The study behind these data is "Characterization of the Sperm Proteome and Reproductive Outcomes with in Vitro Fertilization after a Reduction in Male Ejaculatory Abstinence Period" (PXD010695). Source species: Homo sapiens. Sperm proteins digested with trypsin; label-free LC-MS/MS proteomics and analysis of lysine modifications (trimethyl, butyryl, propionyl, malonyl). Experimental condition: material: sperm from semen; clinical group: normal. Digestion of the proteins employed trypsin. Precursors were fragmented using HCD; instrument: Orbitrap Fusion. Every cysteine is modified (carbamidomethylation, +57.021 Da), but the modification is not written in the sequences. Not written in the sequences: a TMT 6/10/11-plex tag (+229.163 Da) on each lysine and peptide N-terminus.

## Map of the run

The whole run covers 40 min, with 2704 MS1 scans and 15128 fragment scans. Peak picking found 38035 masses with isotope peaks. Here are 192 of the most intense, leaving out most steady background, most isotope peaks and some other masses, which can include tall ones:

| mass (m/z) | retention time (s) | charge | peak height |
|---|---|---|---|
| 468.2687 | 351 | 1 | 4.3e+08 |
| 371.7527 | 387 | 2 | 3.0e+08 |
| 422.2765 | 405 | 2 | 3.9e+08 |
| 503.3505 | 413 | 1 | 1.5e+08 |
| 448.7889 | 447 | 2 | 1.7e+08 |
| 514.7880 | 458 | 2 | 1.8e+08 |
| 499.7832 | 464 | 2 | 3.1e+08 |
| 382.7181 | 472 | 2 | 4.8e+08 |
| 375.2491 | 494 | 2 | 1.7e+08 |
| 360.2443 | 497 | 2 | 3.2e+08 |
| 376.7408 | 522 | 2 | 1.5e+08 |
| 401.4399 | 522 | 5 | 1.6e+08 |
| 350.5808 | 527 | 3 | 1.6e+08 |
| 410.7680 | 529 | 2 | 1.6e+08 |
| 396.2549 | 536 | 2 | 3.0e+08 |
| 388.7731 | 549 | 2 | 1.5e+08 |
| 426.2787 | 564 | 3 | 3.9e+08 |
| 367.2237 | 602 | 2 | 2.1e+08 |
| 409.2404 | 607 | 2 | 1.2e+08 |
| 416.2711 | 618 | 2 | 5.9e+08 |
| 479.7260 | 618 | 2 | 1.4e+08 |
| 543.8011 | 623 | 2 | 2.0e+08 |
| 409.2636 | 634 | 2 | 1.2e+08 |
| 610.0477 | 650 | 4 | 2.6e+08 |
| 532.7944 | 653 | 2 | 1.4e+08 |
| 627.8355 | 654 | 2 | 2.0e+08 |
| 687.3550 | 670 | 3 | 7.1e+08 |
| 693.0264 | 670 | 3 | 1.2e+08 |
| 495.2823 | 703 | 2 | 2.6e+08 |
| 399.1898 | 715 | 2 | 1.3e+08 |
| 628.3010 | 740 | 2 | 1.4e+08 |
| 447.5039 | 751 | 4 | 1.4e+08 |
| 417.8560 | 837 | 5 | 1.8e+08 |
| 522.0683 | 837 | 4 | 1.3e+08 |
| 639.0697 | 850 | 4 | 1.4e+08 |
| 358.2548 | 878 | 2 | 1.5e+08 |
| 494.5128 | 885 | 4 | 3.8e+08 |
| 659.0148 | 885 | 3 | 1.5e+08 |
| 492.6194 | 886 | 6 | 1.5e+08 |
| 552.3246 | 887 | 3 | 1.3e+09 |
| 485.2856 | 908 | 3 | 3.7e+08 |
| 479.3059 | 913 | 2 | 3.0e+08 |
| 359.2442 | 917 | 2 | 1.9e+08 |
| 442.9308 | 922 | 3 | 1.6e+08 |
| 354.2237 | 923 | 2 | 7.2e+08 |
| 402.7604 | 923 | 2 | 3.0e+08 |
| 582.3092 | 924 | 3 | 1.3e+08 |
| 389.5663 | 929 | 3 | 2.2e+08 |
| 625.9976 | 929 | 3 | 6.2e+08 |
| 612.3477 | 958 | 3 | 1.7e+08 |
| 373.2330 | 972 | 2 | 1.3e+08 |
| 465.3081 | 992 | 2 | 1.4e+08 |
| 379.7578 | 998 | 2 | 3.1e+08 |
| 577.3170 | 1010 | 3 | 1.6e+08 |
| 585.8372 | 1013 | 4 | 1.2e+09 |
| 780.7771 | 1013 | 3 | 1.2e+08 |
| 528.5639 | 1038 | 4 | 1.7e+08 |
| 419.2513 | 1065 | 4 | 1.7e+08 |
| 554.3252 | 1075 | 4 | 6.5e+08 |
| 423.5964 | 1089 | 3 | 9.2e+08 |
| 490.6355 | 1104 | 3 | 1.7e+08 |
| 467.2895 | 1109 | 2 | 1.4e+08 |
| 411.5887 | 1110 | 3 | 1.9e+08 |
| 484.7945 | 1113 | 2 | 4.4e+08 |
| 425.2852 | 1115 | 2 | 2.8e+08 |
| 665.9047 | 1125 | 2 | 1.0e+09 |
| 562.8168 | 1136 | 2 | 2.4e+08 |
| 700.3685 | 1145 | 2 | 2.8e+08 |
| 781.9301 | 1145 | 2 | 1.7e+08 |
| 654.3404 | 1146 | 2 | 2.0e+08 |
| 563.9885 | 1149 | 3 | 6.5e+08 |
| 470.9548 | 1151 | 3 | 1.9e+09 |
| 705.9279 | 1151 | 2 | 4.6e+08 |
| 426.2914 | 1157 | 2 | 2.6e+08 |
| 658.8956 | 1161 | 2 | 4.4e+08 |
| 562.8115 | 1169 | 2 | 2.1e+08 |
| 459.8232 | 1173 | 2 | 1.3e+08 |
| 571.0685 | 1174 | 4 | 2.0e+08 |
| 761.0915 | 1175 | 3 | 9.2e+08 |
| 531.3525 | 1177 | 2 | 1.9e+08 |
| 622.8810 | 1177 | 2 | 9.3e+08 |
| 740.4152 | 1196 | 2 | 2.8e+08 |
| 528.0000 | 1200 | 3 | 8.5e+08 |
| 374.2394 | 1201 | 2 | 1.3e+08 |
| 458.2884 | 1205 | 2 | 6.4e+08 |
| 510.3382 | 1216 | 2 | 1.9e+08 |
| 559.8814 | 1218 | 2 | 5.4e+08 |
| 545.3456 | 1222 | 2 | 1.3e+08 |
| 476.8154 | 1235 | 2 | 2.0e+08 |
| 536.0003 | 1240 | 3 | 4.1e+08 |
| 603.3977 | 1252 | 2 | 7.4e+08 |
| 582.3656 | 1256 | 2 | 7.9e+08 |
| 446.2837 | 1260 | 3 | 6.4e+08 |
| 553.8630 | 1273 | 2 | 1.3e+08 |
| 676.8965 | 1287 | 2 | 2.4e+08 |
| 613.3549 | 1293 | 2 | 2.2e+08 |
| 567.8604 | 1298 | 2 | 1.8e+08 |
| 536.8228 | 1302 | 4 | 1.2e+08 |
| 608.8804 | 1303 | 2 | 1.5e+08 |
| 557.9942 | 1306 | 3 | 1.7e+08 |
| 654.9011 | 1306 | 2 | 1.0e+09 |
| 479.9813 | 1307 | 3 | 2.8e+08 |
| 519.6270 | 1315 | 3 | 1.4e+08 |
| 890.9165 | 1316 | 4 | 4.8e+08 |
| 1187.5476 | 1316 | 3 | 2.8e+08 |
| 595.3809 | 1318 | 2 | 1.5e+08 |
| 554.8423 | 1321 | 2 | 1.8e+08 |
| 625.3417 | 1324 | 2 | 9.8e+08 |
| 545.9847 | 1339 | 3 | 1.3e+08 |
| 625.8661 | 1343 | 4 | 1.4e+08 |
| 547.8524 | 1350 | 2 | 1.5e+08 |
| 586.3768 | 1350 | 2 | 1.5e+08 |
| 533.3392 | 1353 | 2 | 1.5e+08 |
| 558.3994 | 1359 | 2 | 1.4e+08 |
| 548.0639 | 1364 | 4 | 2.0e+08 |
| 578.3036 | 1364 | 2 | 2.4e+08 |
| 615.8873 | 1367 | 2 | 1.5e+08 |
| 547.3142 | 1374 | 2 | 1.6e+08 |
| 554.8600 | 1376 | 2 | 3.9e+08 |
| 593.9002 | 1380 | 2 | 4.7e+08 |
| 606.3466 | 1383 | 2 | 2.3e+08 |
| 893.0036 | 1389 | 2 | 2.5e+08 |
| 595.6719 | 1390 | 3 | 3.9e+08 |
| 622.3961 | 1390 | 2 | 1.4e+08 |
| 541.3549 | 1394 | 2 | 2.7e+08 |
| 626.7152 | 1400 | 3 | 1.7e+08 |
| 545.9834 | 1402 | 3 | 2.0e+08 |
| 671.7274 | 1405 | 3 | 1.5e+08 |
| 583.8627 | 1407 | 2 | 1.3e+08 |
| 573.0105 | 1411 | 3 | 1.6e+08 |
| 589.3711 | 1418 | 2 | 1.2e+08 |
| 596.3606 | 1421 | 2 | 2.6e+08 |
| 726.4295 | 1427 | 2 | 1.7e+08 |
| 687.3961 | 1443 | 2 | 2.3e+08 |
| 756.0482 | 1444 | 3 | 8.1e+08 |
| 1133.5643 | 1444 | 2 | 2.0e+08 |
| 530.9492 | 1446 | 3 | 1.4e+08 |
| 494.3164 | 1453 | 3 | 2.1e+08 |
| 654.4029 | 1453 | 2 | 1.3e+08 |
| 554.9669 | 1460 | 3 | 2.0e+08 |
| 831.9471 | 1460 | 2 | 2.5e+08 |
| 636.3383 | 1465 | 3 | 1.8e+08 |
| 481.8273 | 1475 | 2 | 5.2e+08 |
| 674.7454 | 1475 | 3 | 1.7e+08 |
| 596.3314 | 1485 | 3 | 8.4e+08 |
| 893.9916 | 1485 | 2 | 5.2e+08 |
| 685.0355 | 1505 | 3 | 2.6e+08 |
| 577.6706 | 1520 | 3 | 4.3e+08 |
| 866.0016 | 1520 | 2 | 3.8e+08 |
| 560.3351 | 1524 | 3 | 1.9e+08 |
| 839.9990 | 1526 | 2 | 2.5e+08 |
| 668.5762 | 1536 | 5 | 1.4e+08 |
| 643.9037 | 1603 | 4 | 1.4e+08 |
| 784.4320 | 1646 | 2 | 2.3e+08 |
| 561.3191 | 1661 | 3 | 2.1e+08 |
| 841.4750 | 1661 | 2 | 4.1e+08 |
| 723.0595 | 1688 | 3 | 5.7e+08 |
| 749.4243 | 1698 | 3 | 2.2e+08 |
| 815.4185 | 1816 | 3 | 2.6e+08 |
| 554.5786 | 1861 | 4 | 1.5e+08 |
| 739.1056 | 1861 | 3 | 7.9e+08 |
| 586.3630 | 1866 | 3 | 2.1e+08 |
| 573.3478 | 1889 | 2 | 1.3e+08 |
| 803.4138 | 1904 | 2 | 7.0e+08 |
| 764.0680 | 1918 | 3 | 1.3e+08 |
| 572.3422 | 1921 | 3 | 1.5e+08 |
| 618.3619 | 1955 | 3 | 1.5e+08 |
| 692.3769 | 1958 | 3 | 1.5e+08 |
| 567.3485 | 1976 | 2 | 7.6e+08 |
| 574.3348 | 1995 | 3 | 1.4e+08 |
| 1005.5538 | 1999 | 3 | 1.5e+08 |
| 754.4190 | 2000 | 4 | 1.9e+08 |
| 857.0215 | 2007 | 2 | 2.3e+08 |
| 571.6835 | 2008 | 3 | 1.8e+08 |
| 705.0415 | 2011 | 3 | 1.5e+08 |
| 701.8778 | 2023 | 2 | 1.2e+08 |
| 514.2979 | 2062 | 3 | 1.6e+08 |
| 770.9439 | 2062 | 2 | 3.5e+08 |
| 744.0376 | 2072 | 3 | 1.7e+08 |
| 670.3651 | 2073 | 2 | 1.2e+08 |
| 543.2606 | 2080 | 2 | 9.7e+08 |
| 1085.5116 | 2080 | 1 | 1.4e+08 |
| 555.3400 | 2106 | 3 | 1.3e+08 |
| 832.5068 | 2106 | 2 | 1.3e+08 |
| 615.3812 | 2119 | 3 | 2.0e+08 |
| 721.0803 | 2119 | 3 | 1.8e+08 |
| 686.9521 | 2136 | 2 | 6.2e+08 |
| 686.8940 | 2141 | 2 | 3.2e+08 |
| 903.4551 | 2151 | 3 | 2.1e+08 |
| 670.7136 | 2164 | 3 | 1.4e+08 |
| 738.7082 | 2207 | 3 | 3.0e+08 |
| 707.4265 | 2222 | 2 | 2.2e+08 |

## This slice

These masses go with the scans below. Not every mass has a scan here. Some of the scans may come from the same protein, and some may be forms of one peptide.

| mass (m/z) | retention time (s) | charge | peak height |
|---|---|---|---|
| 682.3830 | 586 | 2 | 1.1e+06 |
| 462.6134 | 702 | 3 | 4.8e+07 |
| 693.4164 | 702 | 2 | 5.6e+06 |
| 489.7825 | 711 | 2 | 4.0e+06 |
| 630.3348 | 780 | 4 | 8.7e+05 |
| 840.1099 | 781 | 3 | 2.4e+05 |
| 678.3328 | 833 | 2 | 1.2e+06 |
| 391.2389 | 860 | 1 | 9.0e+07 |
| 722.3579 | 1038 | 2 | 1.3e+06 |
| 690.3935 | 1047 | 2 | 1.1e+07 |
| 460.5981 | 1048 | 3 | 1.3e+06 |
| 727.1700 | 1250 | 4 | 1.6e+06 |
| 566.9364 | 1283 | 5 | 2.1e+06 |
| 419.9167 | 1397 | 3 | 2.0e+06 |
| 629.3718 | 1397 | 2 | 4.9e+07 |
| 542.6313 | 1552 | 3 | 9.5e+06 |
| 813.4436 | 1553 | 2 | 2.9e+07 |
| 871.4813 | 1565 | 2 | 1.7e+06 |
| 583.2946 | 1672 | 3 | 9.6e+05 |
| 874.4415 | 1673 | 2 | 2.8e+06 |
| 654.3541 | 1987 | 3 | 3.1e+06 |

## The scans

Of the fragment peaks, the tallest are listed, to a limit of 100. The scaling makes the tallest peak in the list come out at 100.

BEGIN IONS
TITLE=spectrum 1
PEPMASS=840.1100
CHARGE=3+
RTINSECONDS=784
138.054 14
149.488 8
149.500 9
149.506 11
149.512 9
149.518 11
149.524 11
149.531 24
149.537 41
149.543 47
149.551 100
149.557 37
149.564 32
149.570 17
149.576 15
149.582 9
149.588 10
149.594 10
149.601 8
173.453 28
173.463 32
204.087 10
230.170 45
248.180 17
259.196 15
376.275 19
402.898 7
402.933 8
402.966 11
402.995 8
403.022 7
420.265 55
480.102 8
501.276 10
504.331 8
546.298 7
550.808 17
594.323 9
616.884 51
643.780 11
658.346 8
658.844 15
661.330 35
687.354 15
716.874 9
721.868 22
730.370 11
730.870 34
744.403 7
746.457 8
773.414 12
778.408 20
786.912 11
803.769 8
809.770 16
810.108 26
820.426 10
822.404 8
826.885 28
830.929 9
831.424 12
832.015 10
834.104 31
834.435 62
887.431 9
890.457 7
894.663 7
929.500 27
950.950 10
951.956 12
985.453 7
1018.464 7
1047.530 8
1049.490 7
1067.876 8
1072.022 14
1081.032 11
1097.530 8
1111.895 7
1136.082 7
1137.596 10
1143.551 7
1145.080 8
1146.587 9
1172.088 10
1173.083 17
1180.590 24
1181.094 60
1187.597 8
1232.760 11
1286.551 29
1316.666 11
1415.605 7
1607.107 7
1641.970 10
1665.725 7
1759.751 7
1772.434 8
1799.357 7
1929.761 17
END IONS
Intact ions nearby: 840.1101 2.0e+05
Labelled peaks: cleaved tag (230.170); y1 (376.275); y2 (504.331); b2 (546.298); y6^2 (616.884); b8^2 (643.780); y12^3 (658.346); b3 (661.330); y4 (746.457); parent-18^3 (834.104); parent-17^3 (834.435); y11^2 (929.500); b13^2 (1072.022); y6 (1232.760); b8 (1286.551); b9 (1415.605)
Assignment: CRDHCNVDEKEIQK (0.98)

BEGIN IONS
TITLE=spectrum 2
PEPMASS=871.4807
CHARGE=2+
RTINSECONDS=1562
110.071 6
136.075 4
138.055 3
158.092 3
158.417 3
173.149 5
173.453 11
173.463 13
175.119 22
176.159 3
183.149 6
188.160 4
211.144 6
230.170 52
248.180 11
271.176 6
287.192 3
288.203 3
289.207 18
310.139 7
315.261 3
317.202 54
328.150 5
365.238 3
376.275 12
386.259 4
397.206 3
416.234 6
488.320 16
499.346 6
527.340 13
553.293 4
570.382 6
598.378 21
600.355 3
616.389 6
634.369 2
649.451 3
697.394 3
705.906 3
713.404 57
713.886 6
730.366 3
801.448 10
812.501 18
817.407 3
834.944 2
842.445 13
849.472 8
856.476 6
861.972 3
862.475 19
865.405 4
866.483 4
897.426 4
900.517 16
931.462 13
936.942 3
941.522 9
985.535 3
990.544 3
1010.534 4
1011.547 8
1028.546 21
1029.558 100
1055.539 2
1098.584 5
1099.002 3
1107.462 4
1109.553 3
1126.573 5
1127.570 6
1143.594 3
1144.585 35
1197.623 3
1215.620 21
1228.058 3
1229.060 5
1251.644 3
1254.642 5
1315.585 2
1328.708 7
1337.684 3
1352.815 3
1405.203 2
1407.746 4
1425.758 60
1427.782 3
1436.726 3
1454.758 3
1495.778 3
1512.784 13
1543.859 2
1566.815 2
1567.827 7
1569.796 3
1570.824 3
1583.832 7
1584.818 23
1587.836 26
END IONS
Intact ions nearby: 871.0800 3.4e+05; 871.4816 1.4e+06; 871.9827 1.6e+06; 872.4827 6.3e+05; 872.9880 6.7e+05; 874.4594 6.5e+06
Labelled peaks: y1-17 (158.092); y1 (175.119); int(PL-28) (183.149); int(PL) (211.144); cleaved tag (230.170); y2-17 (271.176); y2 (288.203); a1 (289.207); int(PET-18) (310.139); b1 (317.202); int(PET) (328.150); a2 (386.259); int(PLAN[Deamidated]) (397.206); y4 (488.320); a3 (499.346); b3 (527.340); a4 (570.382); b4 (598.378); y6-17 (697.394); b5 (713.404); y7 (801.448); b6 (842.445); parent-18^2 (862.475); y8 (900.517); b7 (941.522); b8-18 (1010.534); y9-18 (1011.547); b8 (1028.546); y9 (1029.558); y10-18 (1126.573); y10-18 13C (1127.570); y10 (1144.585); y11 (1215.620); b10 (1254.642); y12 (1328.708); b11-18 (1337.684); y13-18 (1407.746); y13 (1425.758); b12 (1454.758)
Assignment: SPLAN[Deamidated]EVSPETVLR (0.99)

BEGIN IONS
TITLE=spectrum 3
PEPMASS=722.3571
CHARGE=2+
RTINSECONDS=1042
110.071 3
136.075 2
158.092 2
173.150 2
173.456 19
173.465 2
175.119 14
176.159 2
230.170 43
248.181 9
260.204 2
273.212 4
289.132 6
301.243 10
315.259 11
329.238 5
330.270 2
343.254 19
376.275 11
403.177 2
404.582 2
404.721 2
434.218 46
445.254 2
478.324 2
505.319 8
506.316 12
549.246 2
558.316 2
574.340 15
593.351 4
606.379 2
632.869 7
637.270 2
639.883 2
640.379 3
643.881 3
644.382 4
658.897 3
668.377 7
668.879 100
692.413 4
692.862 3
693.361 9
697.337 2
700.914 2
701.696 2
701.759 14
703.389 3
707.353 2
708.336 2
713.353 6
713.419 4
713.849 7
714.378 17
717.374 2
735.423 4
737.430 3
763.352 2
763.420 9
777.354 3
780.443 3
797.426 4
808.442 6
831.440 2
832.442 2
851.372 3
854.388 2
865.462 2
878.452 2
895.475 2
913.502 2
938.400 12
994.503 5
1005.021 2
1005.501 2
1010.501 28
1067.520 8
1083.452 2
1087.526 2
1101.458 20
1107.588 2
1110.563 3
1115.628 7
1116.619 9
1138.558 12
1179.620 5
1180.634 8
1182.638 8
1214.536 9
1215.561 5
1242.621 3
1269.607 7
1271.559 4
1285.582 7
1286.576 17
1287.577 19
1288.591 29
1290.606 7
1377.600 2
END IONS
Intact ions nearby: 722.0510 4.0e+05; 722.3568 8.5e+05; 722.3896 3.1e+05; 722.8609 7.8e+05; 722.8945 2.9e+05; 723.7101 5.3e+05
Labelled peaks: immonium Y (136.075); y1-17 (158.092); y1 (175.119); cleaved tag (230.170); y2-17 (289.132); a1 (315.259); b1 (343.254); y4 (434.218); a2 (478.324); b2 (506.316); y5 (549.246); b3 (593.351); parent-18^2 (713.353); parent-17^2 (713.849); a5 (780.443); b5 (808.442); y8 (851.372); b6-17 (878.452); b6 (895.475); y9 (938.400); b7 (1010.501); b8 (1067.520); y10-18 (1083.452); y10 (1101.458); a9 (1110.563); b9 (1138.558); b10 (1269.607)
Assignment: LYSQSSDGAMR (0.99)

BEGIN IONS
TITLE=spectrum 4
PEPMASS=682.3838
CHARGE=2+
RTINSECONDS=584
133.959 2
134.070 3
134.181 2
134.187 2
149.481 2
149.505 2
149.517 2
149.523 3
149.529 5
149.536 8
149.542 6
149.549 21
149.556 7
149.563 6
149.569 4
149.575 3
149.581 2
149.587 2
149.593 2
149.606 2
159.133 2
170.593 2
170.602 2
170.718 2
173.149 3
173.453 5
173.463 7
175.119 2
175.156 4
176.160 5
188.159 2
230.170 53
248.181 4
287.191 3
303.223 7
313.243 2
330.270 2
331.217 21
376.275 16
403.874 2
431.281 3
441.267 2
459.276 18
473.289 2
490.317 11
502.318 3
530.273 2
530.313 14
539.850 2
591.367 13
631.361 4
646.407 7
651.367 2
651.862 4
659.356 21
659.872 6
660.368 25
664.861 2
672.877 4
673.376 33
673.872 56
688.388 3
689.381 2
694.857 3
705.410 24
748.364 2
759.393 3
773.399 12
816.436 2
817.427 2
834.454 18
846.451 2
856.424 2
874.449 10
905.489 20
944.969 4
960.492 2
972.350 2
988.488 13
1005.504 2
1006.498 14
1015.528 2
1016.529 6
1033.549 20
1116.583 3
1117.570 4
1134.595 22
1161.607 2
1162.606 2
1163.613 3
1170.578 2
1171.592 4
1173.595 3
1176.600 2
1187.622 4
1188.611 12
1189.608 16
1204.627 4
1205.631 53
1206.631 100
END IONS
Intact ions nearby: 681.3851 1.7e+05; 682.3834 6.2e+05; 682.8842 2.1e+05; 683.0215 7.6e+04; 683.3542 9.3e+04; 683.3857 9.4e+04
Labelled peaks: cleaved tag (230.170); a1 (303.223); b1 (331.217); y1 (376.275); a2 (431.281); b2-18 (441.267); b2 (459.276); y2-17 (473.289); y2 (490.317); a3 (502.318); b3 (530.313); y3 (591.367); a4 (631.361); b4 (659.356); parent-18^2 (673.376); parent-17^2 (673.872); y4-17 (688.388); y4 (705.410); b5 (773.399); y5-18 (816.436); y5-17 (817.427); y5 (834.454); a6 (846.451); b6 (874.449); y6 (905.489); a7 (960.492); b7 (988.488); y7-18 (1015.528); y7-17 (1016.529); y7 (1033.549)
Assignment: TQAENTNK (0.99)

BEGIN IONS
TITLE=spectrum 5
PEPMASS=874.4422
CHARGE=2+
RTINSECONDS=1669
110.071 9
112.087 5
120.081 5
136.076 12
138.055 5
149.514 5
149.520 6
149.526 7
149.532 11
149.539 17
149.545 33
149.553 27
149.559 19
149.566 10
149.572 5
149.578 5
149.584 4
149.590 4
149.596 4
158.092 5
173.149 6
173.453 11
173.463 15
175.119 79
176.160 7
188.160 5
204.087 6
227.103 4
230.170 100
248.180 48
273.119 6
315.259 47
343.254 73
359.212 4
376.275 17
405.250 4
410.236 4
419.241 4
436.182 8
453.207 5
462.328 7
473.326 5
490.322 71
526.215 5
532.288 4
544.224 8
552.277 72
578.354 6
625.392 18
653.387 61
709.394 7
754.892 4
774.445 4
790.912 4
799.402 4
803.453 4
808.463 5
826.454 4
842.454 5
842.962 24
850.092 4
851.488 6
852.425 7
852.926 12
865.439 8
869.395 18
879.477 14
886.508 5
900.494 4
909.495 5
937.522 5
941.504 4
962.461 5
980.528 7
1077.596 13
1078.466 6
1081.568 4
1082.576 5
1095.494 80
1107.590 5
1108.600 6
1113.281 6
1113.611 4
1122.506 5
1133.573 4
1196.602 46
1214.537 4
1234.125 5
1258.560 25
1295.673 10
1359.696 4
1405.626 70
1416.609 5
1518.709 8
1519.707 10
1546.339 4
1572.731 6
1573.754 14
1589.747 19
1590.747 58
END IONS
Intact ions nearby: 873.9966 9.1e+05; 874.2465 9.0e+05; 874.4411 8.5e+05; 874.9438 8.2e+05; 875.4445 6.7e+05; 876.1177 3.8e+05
Labelled peaks: immonium R-17 (112.087); immonium F (120.081); immonium Y (136.076); y1-17 (158.092); y1 (175.119); int(PE) (227.103); cleaved tag (230.170); y2-17 (273.119); a1 (315.259); b1 (343.254); y3-17 (436.182); y3 (453.207); a2 (462.328); b2 (490.322); int(PETTD) (544.224); y4 (552.277); a3 (625.392); b3 (653.387); a5 (851.488); parent-18^2 (865.439); y7 (869.395); b5 (879.477); b6 (980.528); y9-17 (1078.466); b7 (1081.568); b7 13C (1082.576); y9 (1095.494); b8 (1196.602); y10 (1258.560); b9 (1295.673); y11 (1405.626); b11 (1573.754)
Assignment: IFYPETTDVYDR (0.99)

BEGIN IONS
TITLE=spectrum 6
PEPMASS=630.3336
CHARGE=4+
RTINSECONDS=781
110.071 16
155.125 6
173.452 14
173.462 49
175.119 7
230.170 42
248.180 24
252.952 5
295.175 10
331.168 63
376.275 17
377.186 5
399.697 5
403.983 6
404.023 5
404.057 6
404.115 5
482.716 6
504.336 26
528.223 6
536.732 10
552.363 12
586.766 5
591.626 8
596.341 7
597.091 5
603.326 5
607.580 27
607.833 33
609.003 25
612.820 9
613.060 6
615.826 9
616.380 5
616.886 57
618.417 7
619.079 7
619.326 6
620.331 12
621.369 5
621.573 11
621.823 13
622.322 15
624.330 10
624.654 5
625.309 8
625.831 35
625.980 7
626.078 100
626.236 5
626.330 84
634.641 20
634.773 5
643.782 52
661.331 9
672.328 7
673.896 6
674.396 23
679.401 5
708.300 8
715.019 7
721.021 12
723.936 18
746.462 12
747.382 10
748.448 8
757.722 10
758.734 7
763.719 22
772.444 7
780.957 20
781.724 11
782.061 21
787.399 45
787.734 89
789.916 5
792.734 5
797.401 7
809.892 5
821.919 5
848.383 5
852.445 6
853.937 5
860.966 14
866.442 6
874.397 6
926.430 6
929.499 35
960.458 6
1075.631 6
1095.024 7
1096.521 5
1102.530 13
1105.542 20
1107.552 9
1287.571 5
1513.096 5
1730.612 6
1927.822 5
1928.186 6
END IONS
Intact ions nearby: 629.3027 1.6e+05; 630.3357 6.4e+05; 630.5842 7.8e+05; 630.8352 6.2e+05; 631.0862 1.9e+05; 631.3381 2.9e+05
The same neutral mass as scan 1, in a different charge state and at about the same time. Recurring here: that scan's b3, b8^2, y1, y2, y4, y6^2 and y11^2.
Labelled peaks: immonium H (110.071); cleaved tag (230.170); b3^2 (331.168); y1 (376.275); b4^2 (399.697); y2 (504.336); b6-17^2 (528.223); b6^2 (536.732); y5^2 (552.363); b10^3 (591.626); y6^2 (616.886); parent-18^4 (625.831); parent-17^4 (626.078); parent-17^4 13C (626.330); b11^3 (634.641); b8-18^2 (634.773); b8^2 (643.782); b3 (661.331); b12^3 (672.328); y7^2 (674.396); b9^2 (708.300); b13^3 (715.019); y8^2 (723.936); y4 (746.462); y9-17^2 (772.444); y9^2 (780.957); y10-17^2 (852.445); y10^2 (860.966); y11^2 (929.499)
Assignment: CRDHCNVDEKEIQK (0.99)

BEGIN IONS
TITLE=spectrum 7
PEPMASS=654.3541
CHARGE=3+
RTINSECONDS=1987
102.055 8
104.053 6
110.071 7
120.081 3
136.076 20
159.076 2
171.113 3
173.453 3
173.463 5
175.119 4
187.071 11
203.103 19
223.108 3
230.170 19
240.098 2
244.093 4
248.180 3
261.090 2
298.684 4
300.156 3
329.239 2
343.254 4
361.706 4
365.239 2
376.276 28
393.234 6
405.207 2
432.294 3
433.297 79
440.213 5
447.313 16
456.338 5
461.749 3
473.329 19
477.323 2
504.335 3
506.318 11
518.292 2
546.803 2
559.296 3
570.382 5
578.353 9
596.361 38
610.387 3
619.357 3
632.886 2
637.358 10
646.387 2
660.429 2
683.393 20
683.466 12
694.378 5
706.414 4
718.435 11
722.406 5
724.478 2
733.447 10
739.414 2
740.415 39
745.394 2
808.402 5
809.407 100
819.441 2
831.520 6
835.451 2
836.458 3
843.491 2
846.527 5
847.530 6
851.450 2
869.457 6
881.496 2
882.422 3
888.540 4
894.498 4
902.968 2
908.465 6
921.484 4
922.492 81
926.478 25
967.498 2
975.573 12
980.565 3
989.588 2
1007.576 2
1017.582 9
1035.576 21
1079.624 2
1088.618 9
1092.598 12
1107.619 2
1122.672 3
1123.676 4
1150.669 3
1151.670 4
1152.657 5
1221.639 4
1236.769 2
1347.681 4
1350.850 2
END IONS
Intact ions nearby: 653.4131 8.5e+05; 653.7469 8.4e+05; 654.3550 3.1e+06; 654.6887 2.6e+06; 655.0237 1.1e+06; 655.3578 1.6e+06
Labelled peaks: immonium E (102.055); immonium M (104.053); immonium Y (136.076); int(GE-28) (159.076); int(LG) (171.113); int(GE) (187.071); cleaved tag (230.170); int(GEG) (244.093); y3^2 (298.684); int(LGE) (300.156); y5-18^2 (361.706); a1 (365.239); y1 (376.276); b1 (393.234); y2 (433.297); b2 (506.318); y3-18 (578.353); y3 (596.361); b3 (637.358); y4 (683.393); b4 (694.378); y5-18 (722.406); y5 (740.415); b5 (809.407); y6-18 (851.450); y6 (869.457); a6 (894.498); y7-18 (908.465); b6 (922.492); y7 (926.478); a7 (1007.576); b7 (1035.576); b8 (1092.598); b9 (1221.639); b11-18 (1347.681)
Assignment: YLMGDLLGEGSYGK (0.99)
Probably co-isolated: LLNIPINDIIHPK (3+), giving b2 (456.338); y2 (473.329); b3 (570.382); y3 (610.387); b4 (683.466); b8 (1122.672)

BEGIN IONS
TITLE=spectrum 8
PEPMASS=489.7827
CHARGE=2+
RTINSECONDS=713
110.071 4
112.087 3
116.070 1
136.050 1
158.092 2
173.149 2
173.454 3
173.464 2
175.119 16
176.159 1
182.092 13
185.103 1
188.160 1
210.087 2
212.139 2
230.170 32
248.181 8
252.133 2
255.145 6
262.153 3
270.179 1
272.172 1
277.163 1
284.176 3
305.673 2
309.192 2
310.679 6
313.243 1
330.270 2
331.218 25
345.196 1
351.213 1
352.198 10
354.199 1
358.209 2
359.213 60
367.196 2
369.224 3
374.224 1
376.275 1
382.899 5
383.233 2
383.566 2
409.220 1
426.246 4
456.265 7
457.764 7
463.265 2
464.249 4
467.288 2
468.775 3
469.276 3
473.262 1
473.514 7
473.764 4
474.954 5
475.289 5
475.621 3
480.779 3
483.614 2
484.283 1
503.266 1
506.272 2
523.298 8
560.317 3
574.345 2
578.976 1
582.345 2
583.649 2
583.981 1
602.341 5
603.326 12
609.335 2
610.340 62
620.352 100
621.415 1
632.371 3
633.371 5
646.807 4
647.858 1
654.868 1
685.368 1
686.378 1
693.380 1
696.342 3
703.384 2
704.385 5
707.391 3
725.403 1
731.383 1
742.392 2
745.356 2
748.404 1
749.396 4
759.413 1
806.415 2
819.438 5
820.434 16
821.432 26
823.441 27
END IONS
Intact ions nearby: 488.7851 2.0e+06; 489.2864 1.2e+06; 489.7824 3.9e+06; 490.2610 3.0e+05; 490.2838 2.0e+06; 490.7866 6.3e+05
Labelled peaks: immonium R-17 (112.087); y1-17 (158.092); y1 (175.119); cleaved tag (230.170); int(PPG) (252.133); y2-17 (255.145); y5^2 (262.153); y2 (272.172); y6^2 (310.679); a1 (331.218); y3-18 (351.213); y3-17 (352.198); b1 (359.213); y3 (369.224); y4-17 (409.220); y4 (426.246); b2 (456.265); parent-18^2 (480.779); y5-17 (506.272); y5 (523.298); a4 (582.345); y6-17 (603.326); b4 (610.340); y6 (620.352); b5 (707.391)
Assignment: EPPGPPR (0.99)

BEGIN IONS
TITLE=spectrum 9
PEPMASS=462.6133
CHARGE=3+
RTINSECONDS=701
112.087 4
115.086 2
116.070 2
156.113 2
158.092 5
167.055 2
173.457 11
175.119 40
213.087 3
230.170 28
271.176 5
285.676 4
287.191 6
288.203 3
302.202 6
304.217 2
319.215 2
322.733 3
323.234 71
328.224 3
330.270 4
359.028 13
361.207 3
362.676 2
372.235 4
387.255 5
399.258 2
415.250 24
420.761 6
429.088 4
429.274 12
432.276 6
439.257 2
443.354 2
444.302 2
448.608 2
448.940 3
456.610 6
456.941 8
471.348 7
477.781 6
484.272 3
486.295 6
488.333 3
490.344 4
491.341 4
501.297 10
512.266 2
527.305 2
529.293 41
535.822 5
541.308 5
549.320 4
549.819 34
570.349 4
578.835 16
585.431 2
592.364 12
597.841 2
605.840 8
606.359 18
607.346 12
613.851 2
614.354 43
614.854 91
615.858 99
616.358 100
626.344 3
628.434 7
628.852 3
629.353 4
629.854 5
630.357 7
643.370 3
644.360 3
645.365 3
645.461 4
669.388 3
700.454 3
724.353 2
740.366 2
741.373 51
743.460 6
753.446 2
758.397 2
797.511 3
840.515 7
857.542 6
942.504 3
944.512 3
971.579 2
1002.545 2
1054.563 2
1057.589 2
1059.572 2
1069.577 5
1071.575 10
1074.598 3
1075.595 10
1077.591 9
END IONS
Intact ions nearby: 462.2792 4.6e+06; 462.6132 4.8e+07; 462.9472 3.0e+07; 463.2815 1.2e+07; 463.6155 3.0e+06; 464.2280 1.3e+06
Labelled peaks: immonium R-17 (112.087); y1-17 (158.092); y1 (175.119); cleaved tag (230.170); y2-17 (271.176); b1 (287.191); y2 (288.203); y3^2 (323.234); y4-17^2 (372.235); a2 (387.255); b2 (415.250); y5-17^2 (420.761); y5^2 (429.274); parent-18^3 (456.610); parent-17^3 (456.941); y6-17^2 (477.781); y6^2 (486.295); a3 (501.297); b3-17 (512.266); b3 (529.293); b6-17^2 (541.308); b6^2 (549.819); b7-17^2 (597.841); b7^2 (606.359); b4 (626.344); y3-17 (628.434); y3 (645.461); b5 (741.373); y4-17 (743.460); y5-17 (840.515); y5 (857.542); y6 (971.579)
Assignment: GQNPDKLR (0.99)

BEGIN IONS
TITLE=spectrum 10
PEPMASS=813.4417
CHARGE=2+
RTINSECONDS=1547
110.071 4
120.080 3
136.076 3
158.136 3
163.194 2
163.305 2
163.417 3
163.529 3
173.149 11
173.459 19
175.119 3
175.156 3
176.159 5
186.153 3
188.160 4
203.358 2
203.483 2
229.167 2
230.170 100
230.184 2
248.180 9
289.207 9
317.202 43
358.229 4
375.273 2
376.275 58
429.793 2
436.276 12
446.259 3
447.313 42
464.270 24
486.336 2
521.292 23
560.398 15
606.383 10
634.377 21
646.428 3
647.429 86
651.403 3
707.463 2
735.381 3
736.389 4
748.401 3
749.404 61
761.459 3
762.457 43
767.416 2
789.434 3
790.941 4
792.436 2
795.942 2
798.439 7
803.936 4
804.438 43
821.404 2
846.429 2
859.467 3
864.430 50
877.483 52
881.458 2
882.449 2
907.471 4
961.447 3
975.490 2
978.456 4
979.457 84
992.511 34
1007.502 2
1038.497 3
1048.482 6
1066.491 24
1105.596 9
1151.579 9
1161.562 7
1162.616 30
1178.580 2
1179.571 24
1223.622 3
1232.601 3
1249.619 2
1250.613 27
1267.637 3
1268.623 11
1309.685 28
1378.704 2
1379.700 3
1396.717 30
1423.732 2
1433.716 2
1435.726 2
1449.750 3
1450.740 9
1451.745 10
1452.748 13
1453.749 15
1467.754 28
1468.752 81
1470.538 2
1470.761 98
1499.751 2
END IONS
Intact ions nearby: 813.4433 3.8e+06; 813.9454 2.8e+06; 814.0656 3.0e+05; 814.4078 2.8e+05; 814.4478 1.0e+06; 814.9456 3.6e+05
Labelled peaks: immonium F (120.080); cleaved tag (230.170); a1 (289.207); b1 (317.202); y1 (376.275); a2 (436.276); b2-18 (446.259); y2 (447.313); b2 (464.270); b3 (521.292); y3 (560.398); a4 (606.383); b4 (634.377); y4 (647.429); b5 (749.404); y5 (762.457); parent-18^2 (804.438); y6-18 (859.467); b6 (864.430); y6 (877.483); b7-18 (961.447); y7-17 (975.490); b7 (979.457); y7 (992.511); a8 (1038.497); b8-18 (1048.482); b8 (1066.491); y8 (1105.596); a9 (1151.579); b9-18 (1161.562); y9 (1162.616); b9 (1179.571); b10-18 (1232.601); b10 (1250.613); y10 (1309.685)
Assignment: SFGLDDDSLAK (0.99)

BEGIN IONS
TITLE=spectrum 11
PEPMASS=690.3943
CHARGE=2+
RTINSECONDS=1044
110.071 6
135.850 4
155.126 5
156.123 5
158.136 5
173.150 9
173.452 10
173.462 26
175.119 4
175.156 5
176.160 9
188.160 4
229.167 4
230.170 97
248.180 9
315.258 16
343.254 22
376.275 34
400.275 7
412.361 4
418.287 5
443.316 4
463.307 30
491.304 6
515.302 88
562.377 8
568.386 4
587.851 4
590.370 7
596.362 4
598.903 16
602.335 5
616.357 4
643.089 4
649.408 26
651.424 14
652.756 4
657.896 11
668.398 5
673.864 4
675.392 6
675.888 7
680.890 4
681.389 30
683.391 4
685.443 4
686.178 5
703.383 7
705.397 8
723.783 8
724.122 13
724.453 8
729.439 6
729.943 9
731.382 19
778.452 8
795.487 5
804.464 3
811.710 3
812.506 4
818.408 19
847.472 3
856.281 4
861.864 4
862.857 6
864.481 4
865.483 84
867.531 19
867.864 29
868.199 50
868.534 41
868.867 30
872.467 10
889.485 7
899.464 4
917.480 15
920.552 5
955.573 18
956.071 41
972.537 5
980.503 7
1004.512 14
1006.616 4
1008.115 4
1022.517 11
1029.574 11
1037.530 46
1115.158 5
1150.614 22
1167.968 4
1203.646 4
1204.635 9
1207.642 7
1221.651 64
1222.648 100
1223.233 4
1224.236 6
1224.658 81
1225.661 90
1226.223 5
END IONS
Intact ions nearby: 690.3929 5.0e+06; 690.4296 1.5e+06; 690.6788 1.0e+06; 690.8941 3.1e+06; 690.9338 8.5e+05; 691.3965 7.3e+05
Labelled peaks: cleaved tag (230.170); a1 (315.258); b1 (343.254); y1 (376.275); b2 (400.275); y2 (463.307); b3 (515.302); y3 (562.377); b4 (602.335); y4 (649.408); parent-18^2 (681.389); a5 (703.383); b5 (731.382); y5 (778.452); b6 (818.408); y6-18 (847.472); y6 (865.483); a7 (889.485); b7-18 (899.464); b7 (917.480); y7 (980.503); b8 (1004.512); y8 (1037.530)
Assignment: LGDSESVSK (0.99)

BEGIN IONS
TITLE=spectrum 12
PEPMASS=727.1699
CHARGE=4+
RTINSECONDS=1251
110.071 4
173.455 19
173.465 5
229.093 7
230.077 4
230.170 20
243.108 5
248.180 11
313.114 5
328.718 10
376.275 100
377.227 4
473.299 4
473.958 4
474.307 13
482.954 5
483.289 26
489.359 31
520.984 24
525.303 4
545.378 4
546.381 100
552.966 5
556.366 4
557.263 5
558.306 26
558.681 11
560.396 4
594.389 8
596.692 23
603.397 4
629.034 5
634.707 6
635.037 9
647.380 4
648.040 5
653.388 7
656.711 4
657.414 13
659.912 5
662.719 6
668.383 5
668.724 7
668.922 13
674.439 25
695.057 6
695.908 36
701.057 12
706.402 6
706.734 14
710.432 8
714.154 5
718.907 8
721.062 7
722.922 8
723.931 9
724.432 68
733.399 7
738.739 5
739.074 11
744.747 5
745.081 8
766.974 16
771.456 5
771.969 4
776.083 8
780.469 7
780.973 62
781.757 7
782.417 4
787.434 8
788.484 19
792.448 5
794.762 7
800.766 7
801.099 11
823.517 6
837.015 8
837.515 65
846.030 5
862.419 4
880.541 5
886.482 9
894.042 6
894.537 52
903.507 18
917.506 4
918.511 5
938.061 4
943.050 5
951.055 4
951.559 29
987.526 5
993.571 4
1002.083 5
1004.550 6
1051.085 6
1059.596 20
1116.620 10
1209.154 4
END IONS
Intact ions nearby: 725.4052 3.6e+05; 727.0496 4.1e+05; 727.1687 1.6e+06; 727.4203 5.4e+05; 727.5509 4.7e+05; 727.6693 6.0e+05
Labelled peaks: int(NN) (229.093); int(DN) (230.077); cleaved tag (230.170); int(NQ) (243.108); y1 (376.275); b7^3 (483.289); y2 (489.359); b8^3 (520.984); y3 (546.381); b9^3 (558.681); b5^2 (594.389); b10^3 (596.692); b11^3 (634.707); b11^3 13C (635.037); y4-17 (657.414); b6^2 (659.912); y4 (674.439); b13^3 (706.734); b7^2 (724.432); b14^3 (744.747); b14^3 13C (745.081); y5-17 (771.456); b8-18^2 (771.969); b8^2 (780.973); b15^3 (787.434); y5 (788.484); b9^2 (837.515); y6-17 (886.482); b10^2 (894.537); y6 (903.507); b11-17^2 (943.050); b11^2 (951.559); y7-17 (987.526); b12-17^2 (993.571); b12^2 (1002.083); y7 (1004.550); b13-17^2 (1051.085); b13^2 (1059.596); b14^2 (1116.620); b16^2 (1209.154)
Assignment: KKGGEMEILNNTDNQGIK (0.99)

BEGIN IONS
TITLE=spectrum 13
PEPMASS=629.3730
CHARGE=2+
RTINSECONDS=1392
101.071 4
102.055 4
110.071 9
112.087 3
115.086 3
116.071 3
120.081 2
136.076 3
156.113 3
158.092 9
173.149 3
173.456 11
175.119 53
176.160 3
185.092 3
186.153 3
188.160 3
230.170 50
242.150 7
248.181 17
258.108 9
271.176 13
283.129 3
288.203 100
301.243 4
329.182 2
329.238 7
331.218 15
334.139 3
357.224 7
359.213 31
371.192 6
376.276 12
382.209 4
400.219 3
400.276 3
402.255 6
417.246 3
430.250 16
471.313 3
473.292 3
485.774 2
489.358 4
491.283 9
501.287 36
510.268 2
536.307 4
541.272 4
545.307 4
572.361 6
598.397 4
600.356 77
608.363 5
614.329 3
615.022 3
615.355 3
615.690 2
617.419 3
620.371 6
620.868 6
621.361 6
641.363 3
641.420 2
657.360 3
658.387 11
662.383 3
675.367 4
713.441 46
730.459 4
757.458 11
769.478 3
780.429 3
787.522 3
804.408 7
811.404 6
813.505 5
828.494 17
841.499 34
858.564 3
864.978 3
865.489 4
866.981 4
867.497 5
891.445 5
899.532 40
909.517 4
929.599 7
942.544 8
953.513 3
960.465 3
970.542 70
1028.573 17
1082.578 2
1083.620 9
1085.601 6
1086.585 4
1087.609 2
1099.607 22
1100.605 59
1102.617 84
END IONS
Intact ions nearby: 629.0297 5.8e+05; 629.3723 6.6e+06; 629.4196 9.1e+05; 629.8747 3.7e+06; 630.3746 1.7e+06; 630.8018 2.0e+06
Labelled peaks: immonium Q (101.071); immonium E (102.055); immonium R-17 (112.087); y1-17 (158.092); y1 (175.119); cleaved tag (230.170); int(LQ) (242.150); int(QE) (258.108); y2-17 (271.176); y2 (288.203); a1 (331.218); b1 (359.213); int(LQE) (371.192); y3-17 (400.219); a2 (402.255); y3 (417.246); b2 (430.250); a3 (473.292); b3 (501.287); y4 (545.307); a4 (572.361); b4 (600.356); parent-18^2 (620.371); parent-18^2 13C (620.868); y5-17 (641.363); y5 (658.387); b5 (713.441); y6 (757.458); a6 (813.505); y7 (828.494); b6 (841.499); y8 (899.532); a7 (942.544); b7-17 (953.513); b7 (970.542); b8 (1083.620)
Assignment: EAAVLQEIR (0.99)
Probably co-isolated: VAAGLQIK (2+), giving y1 (376.276); b2 (400.276); b3 (471.313); y2 (489.358); y3 (617.419); b5 (641.420); b6 (769.478); y5 (787.522); y6 (858.564); y7 (929.599)

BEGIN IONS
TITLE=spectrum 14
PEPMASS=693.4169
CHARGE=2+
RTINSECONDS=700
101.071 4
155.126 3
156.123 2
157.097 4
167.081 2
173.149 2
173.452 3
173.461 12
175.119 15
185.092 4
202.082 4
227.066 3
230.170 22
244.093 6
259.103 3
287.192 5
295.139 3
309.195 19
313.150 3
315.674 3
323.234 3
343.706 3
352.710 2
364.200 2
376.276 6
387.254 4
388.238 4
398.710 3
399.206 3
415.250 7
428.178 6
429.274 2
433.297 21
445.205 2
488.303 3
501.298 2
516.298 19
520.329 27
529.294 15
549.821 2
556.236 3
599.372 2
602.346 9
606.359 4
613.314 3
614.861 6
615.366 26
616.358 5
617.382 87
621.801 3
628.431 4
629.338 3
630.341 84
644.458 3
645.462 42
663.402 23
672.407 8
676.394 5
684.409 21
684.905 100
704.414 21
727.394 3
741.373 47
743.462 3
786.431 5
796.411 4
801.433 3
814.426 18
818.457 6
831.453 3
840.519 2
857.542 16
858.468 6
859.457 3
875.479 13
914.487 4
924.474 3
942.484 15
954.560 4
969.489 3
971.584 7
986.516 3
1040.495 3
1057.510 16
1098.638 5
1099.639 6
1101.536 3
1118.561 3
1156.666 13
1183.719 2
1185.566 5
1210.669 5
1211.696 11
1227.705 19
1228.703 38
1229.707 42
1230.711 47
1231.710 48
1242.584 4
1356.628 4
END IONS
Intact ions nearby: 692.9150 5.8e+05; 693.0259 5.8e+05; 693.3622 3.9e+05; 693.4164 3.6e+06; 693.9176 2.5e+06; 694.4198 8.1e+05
The same neutral mass as scan 9, in a different charge state and at about the same time. Recurring here: that scan's b5, b6^2, b7^2, y1, y3, y5, y5^2 and y6.
Labelled peaks: immonium Q (101.071); y1 (175.119); cleaved tag (230.170); b1 (287.192); a2 (387.254); b2 (415.250); y5^2 (429.274); a3 (501.298); b3 (529.294); b6^2 (549.821); b7^2 (606.359); y3-17 (628.431); y3 (645.462); parent-18^2 (684.409); parent-17^2 (684.905); b5 (741.373); y4-17 (743.462); y5-17 (840.519); y5 (857.542); y6-17 (954.560); y6 (971.584); b6 (1098.638); y7 (1099.639)
Assignment: GQNPDKLR (0.99)

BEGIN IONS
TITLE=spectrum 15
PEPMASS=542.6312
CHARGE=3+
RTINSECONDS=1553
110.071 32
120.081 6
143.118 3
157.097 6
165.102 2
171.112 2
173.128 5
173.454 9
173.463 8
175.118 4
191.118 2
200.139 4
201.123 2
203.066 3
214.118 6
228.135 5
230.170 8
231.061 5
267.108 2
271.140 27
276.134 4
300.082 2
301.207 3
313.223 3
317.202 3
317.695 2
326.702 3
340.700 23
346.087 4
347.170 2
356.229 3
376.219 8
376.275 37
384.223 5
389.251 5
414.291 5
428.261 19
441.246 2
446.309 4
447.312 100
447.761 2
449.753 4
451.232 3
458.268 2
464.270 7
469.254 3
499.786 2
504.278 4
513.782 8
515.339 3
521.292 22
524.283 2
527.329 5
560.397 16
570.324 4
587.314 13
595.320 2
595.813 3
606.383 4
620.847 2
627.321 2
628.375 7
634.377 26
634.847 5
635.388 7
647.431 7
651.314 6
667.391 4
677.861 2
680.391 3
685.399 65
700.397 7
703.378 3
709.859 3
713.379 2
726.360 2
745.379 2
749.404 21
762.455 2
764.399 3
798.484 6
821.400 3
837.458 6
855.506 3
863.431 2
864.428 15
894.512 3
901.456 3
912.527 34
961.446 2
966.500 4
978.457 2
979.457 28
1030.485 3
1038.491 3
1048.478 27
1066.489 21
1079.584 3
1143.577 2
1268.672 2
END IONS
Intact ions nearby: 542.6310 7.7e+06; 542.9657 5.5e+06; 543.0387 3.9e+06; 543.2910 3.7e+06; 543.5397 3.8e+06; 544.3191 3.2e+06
The same neutral mass as scan 10, in a different charge state and at about the same time. Shared peaks include that scan's b6, b7, b8, y1, y2, y3, y4 and y5.
Labelled peaks: immonium F (120.081); int(GL-28) (143.118); int(GL) (171.112); int(SL-28) (173.128); int(SL) (201.123); int(DS) (203.066); cleaved tag (230.170); int(DD) (231.061); b1 (317.202); int(DDD) (346.087); y1 (376.275); y2 (447.312); b2 (464.270); b3 (521.292); y3 (560.397); a4 (606.383); b4 (634.377); y4 (647.431); b5 (749.404); y5 (762.455); b6 (864.428); b7-18 (961.446); b7 (979.457); a8 (1038.491); b8-18 (1048.478); b8 (1066.489)
Assignment: SFGLDDDSLAK (0.99)
Probably co-isolated: ALEHAFQLEHIM[Oxidation]DLTR (4+), giving y1 (175.118); y3 (389.251); b2 (414.291); y4 (504.278); y5 (651.314); b4 (680.391); y6 (764.399); y7 (901.456); y9 (1143.577)

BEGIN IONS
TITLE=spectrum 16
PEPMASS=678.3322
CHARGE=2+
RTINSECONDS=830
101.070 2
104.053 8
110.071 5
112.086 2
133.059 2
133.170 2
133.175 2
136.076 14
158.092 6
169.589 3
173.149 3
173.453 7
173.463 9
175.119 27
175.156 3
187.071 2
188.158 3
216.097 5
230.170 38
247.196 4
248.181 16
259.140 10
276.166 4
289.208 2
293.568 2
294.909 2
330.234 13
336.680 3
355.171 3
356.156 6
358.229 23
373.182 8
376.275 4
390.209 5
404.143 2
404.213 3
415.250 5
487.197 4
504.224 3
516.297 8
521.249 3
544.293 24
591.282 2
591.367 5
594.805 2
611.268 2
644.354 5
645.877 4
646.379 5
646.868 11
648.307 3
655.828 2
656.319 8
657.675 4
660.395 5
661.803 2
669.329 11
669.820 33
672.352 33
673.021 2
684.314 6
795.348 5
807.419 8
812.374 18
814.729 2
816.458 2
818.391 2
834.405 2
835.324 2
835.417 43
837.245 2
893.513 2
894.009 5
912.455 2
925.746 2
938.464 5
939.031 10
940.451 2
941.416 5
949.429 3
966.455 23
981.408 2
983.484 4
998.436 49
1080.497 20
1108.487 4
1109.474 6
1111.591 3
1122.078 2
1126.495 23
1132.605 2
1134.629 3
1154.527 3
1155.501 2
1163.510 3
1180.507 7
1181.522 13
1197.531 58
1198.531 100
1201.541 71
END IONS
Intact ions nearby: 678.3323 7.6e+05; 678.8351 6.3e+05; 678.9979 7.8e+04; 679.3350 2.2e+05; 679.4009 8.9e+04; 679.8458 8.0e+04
Labelled peaks: immonium Q (101.070); immonium M (104.053); immonium R-17 (112.086); immonium Y (136.076); y1-17 (158.092); y1 (175.119); int(GE) (187.071); int(NT) (216.097); cleaved tag (230.170); y2-17 (259.140); y2 (276.166); a1 (330.234); b1 (358.229); y3-17 (373.182); y3 (390.209); b2 (415.250); y4-17 (504.224); a3 (516.297); y4 (521.249); b3 (544.293); a4 (644.354); parent-18^2 (669.329); parent-17^2 (669.820); b4 (672.352); y5 (684.314); y6-17 (795.348); a5 (807.419); y6 (812.374); b5-17 (818.391); b5 (835.417); a6 (938.464); y7 (941.416); b6-17 (949.429); b6 (966.455); y8-17 (981.408); y8 (998.436); b7 (1080.497)
Assignment: QGEQYMNTR (0.99)

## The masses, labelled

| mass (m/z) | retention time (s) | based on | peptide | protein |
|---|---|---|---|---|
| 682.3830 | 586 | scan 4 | TQAENTNK | BCAP29 |
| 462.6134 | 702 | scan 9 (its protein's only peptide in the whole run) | GQNPDKLR | CIMIP3 (rests on one peptide) |
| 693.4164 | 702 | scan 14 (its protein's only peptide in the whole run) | GQNPDKLR | CIMIP3 (rests on one peptide) |
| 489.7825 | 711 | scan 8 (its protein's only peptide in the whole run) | EPPGPPR | ETNK2 (rests on one peptide) |
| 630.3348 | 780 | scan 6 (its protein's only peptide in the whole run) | CRDHCNVDEKEIQK | DEFB129 (rests on one peptide) |
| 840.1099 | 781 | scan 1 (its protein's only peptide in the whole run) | CRDHCNVDEKEIQK | DEFB129 (rests on one peptide) |
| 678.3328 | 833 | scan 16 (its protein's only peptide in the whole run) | QGEQYMNTR | INPP5A (rests on one peptide) |
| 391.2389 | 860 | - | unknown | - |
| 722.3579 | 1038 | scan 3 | LYSQSSDGAMR | IRGC |
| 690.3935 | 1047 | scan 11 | LGDSESVSK | IQGAP2 |
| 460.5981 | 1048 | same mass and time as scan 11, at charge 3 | LGDSESVSK | IQGAP2 |
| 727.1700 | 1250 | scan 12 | KKGGEMEILNNTDNQGIK | IQGAP2 |
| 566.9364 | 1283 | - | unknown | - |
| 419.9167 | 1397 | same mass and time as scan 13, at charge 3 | EAAVLQEIR | IRGC |
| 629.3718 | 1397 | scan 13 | EAAVLQEIR | IRGC |
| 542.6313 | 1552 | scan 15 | SFGLDDDSLAK | IRGC |
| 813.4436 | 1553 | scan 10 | SFGLDDDSLAK | IRGC |
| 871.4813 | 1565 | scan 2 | SPLAN[Deamidated]EVSPETVLR | IRGC |
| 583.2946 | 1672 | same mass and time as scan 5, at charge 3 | IFYPETTDVYDR | IQGAP2 |
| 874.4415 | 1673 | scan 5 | IFYPETTDVYDR | IQGAP2 |
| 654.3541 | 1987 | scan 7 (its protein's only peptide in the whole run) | YLMGDLLGEGSYGK | STK11 (rests on one peptide) |

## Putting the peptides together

- Scans 2, 3, 10, 13 and 15: 4 peptides of Interferon-inducible GTPase 5 (IRGC, Q6NXR0). These scans cover residues 187-195, 304-314 and 332-356 of its 463 residues.
- Scans 5, 11 and 12: 3 peptides of Ras GTPase-activating-like protein IQGAP2 (IQGAP2, Q13576). These scans cover residues 128-139, 506-514 and 855-872 of its 1575 residues.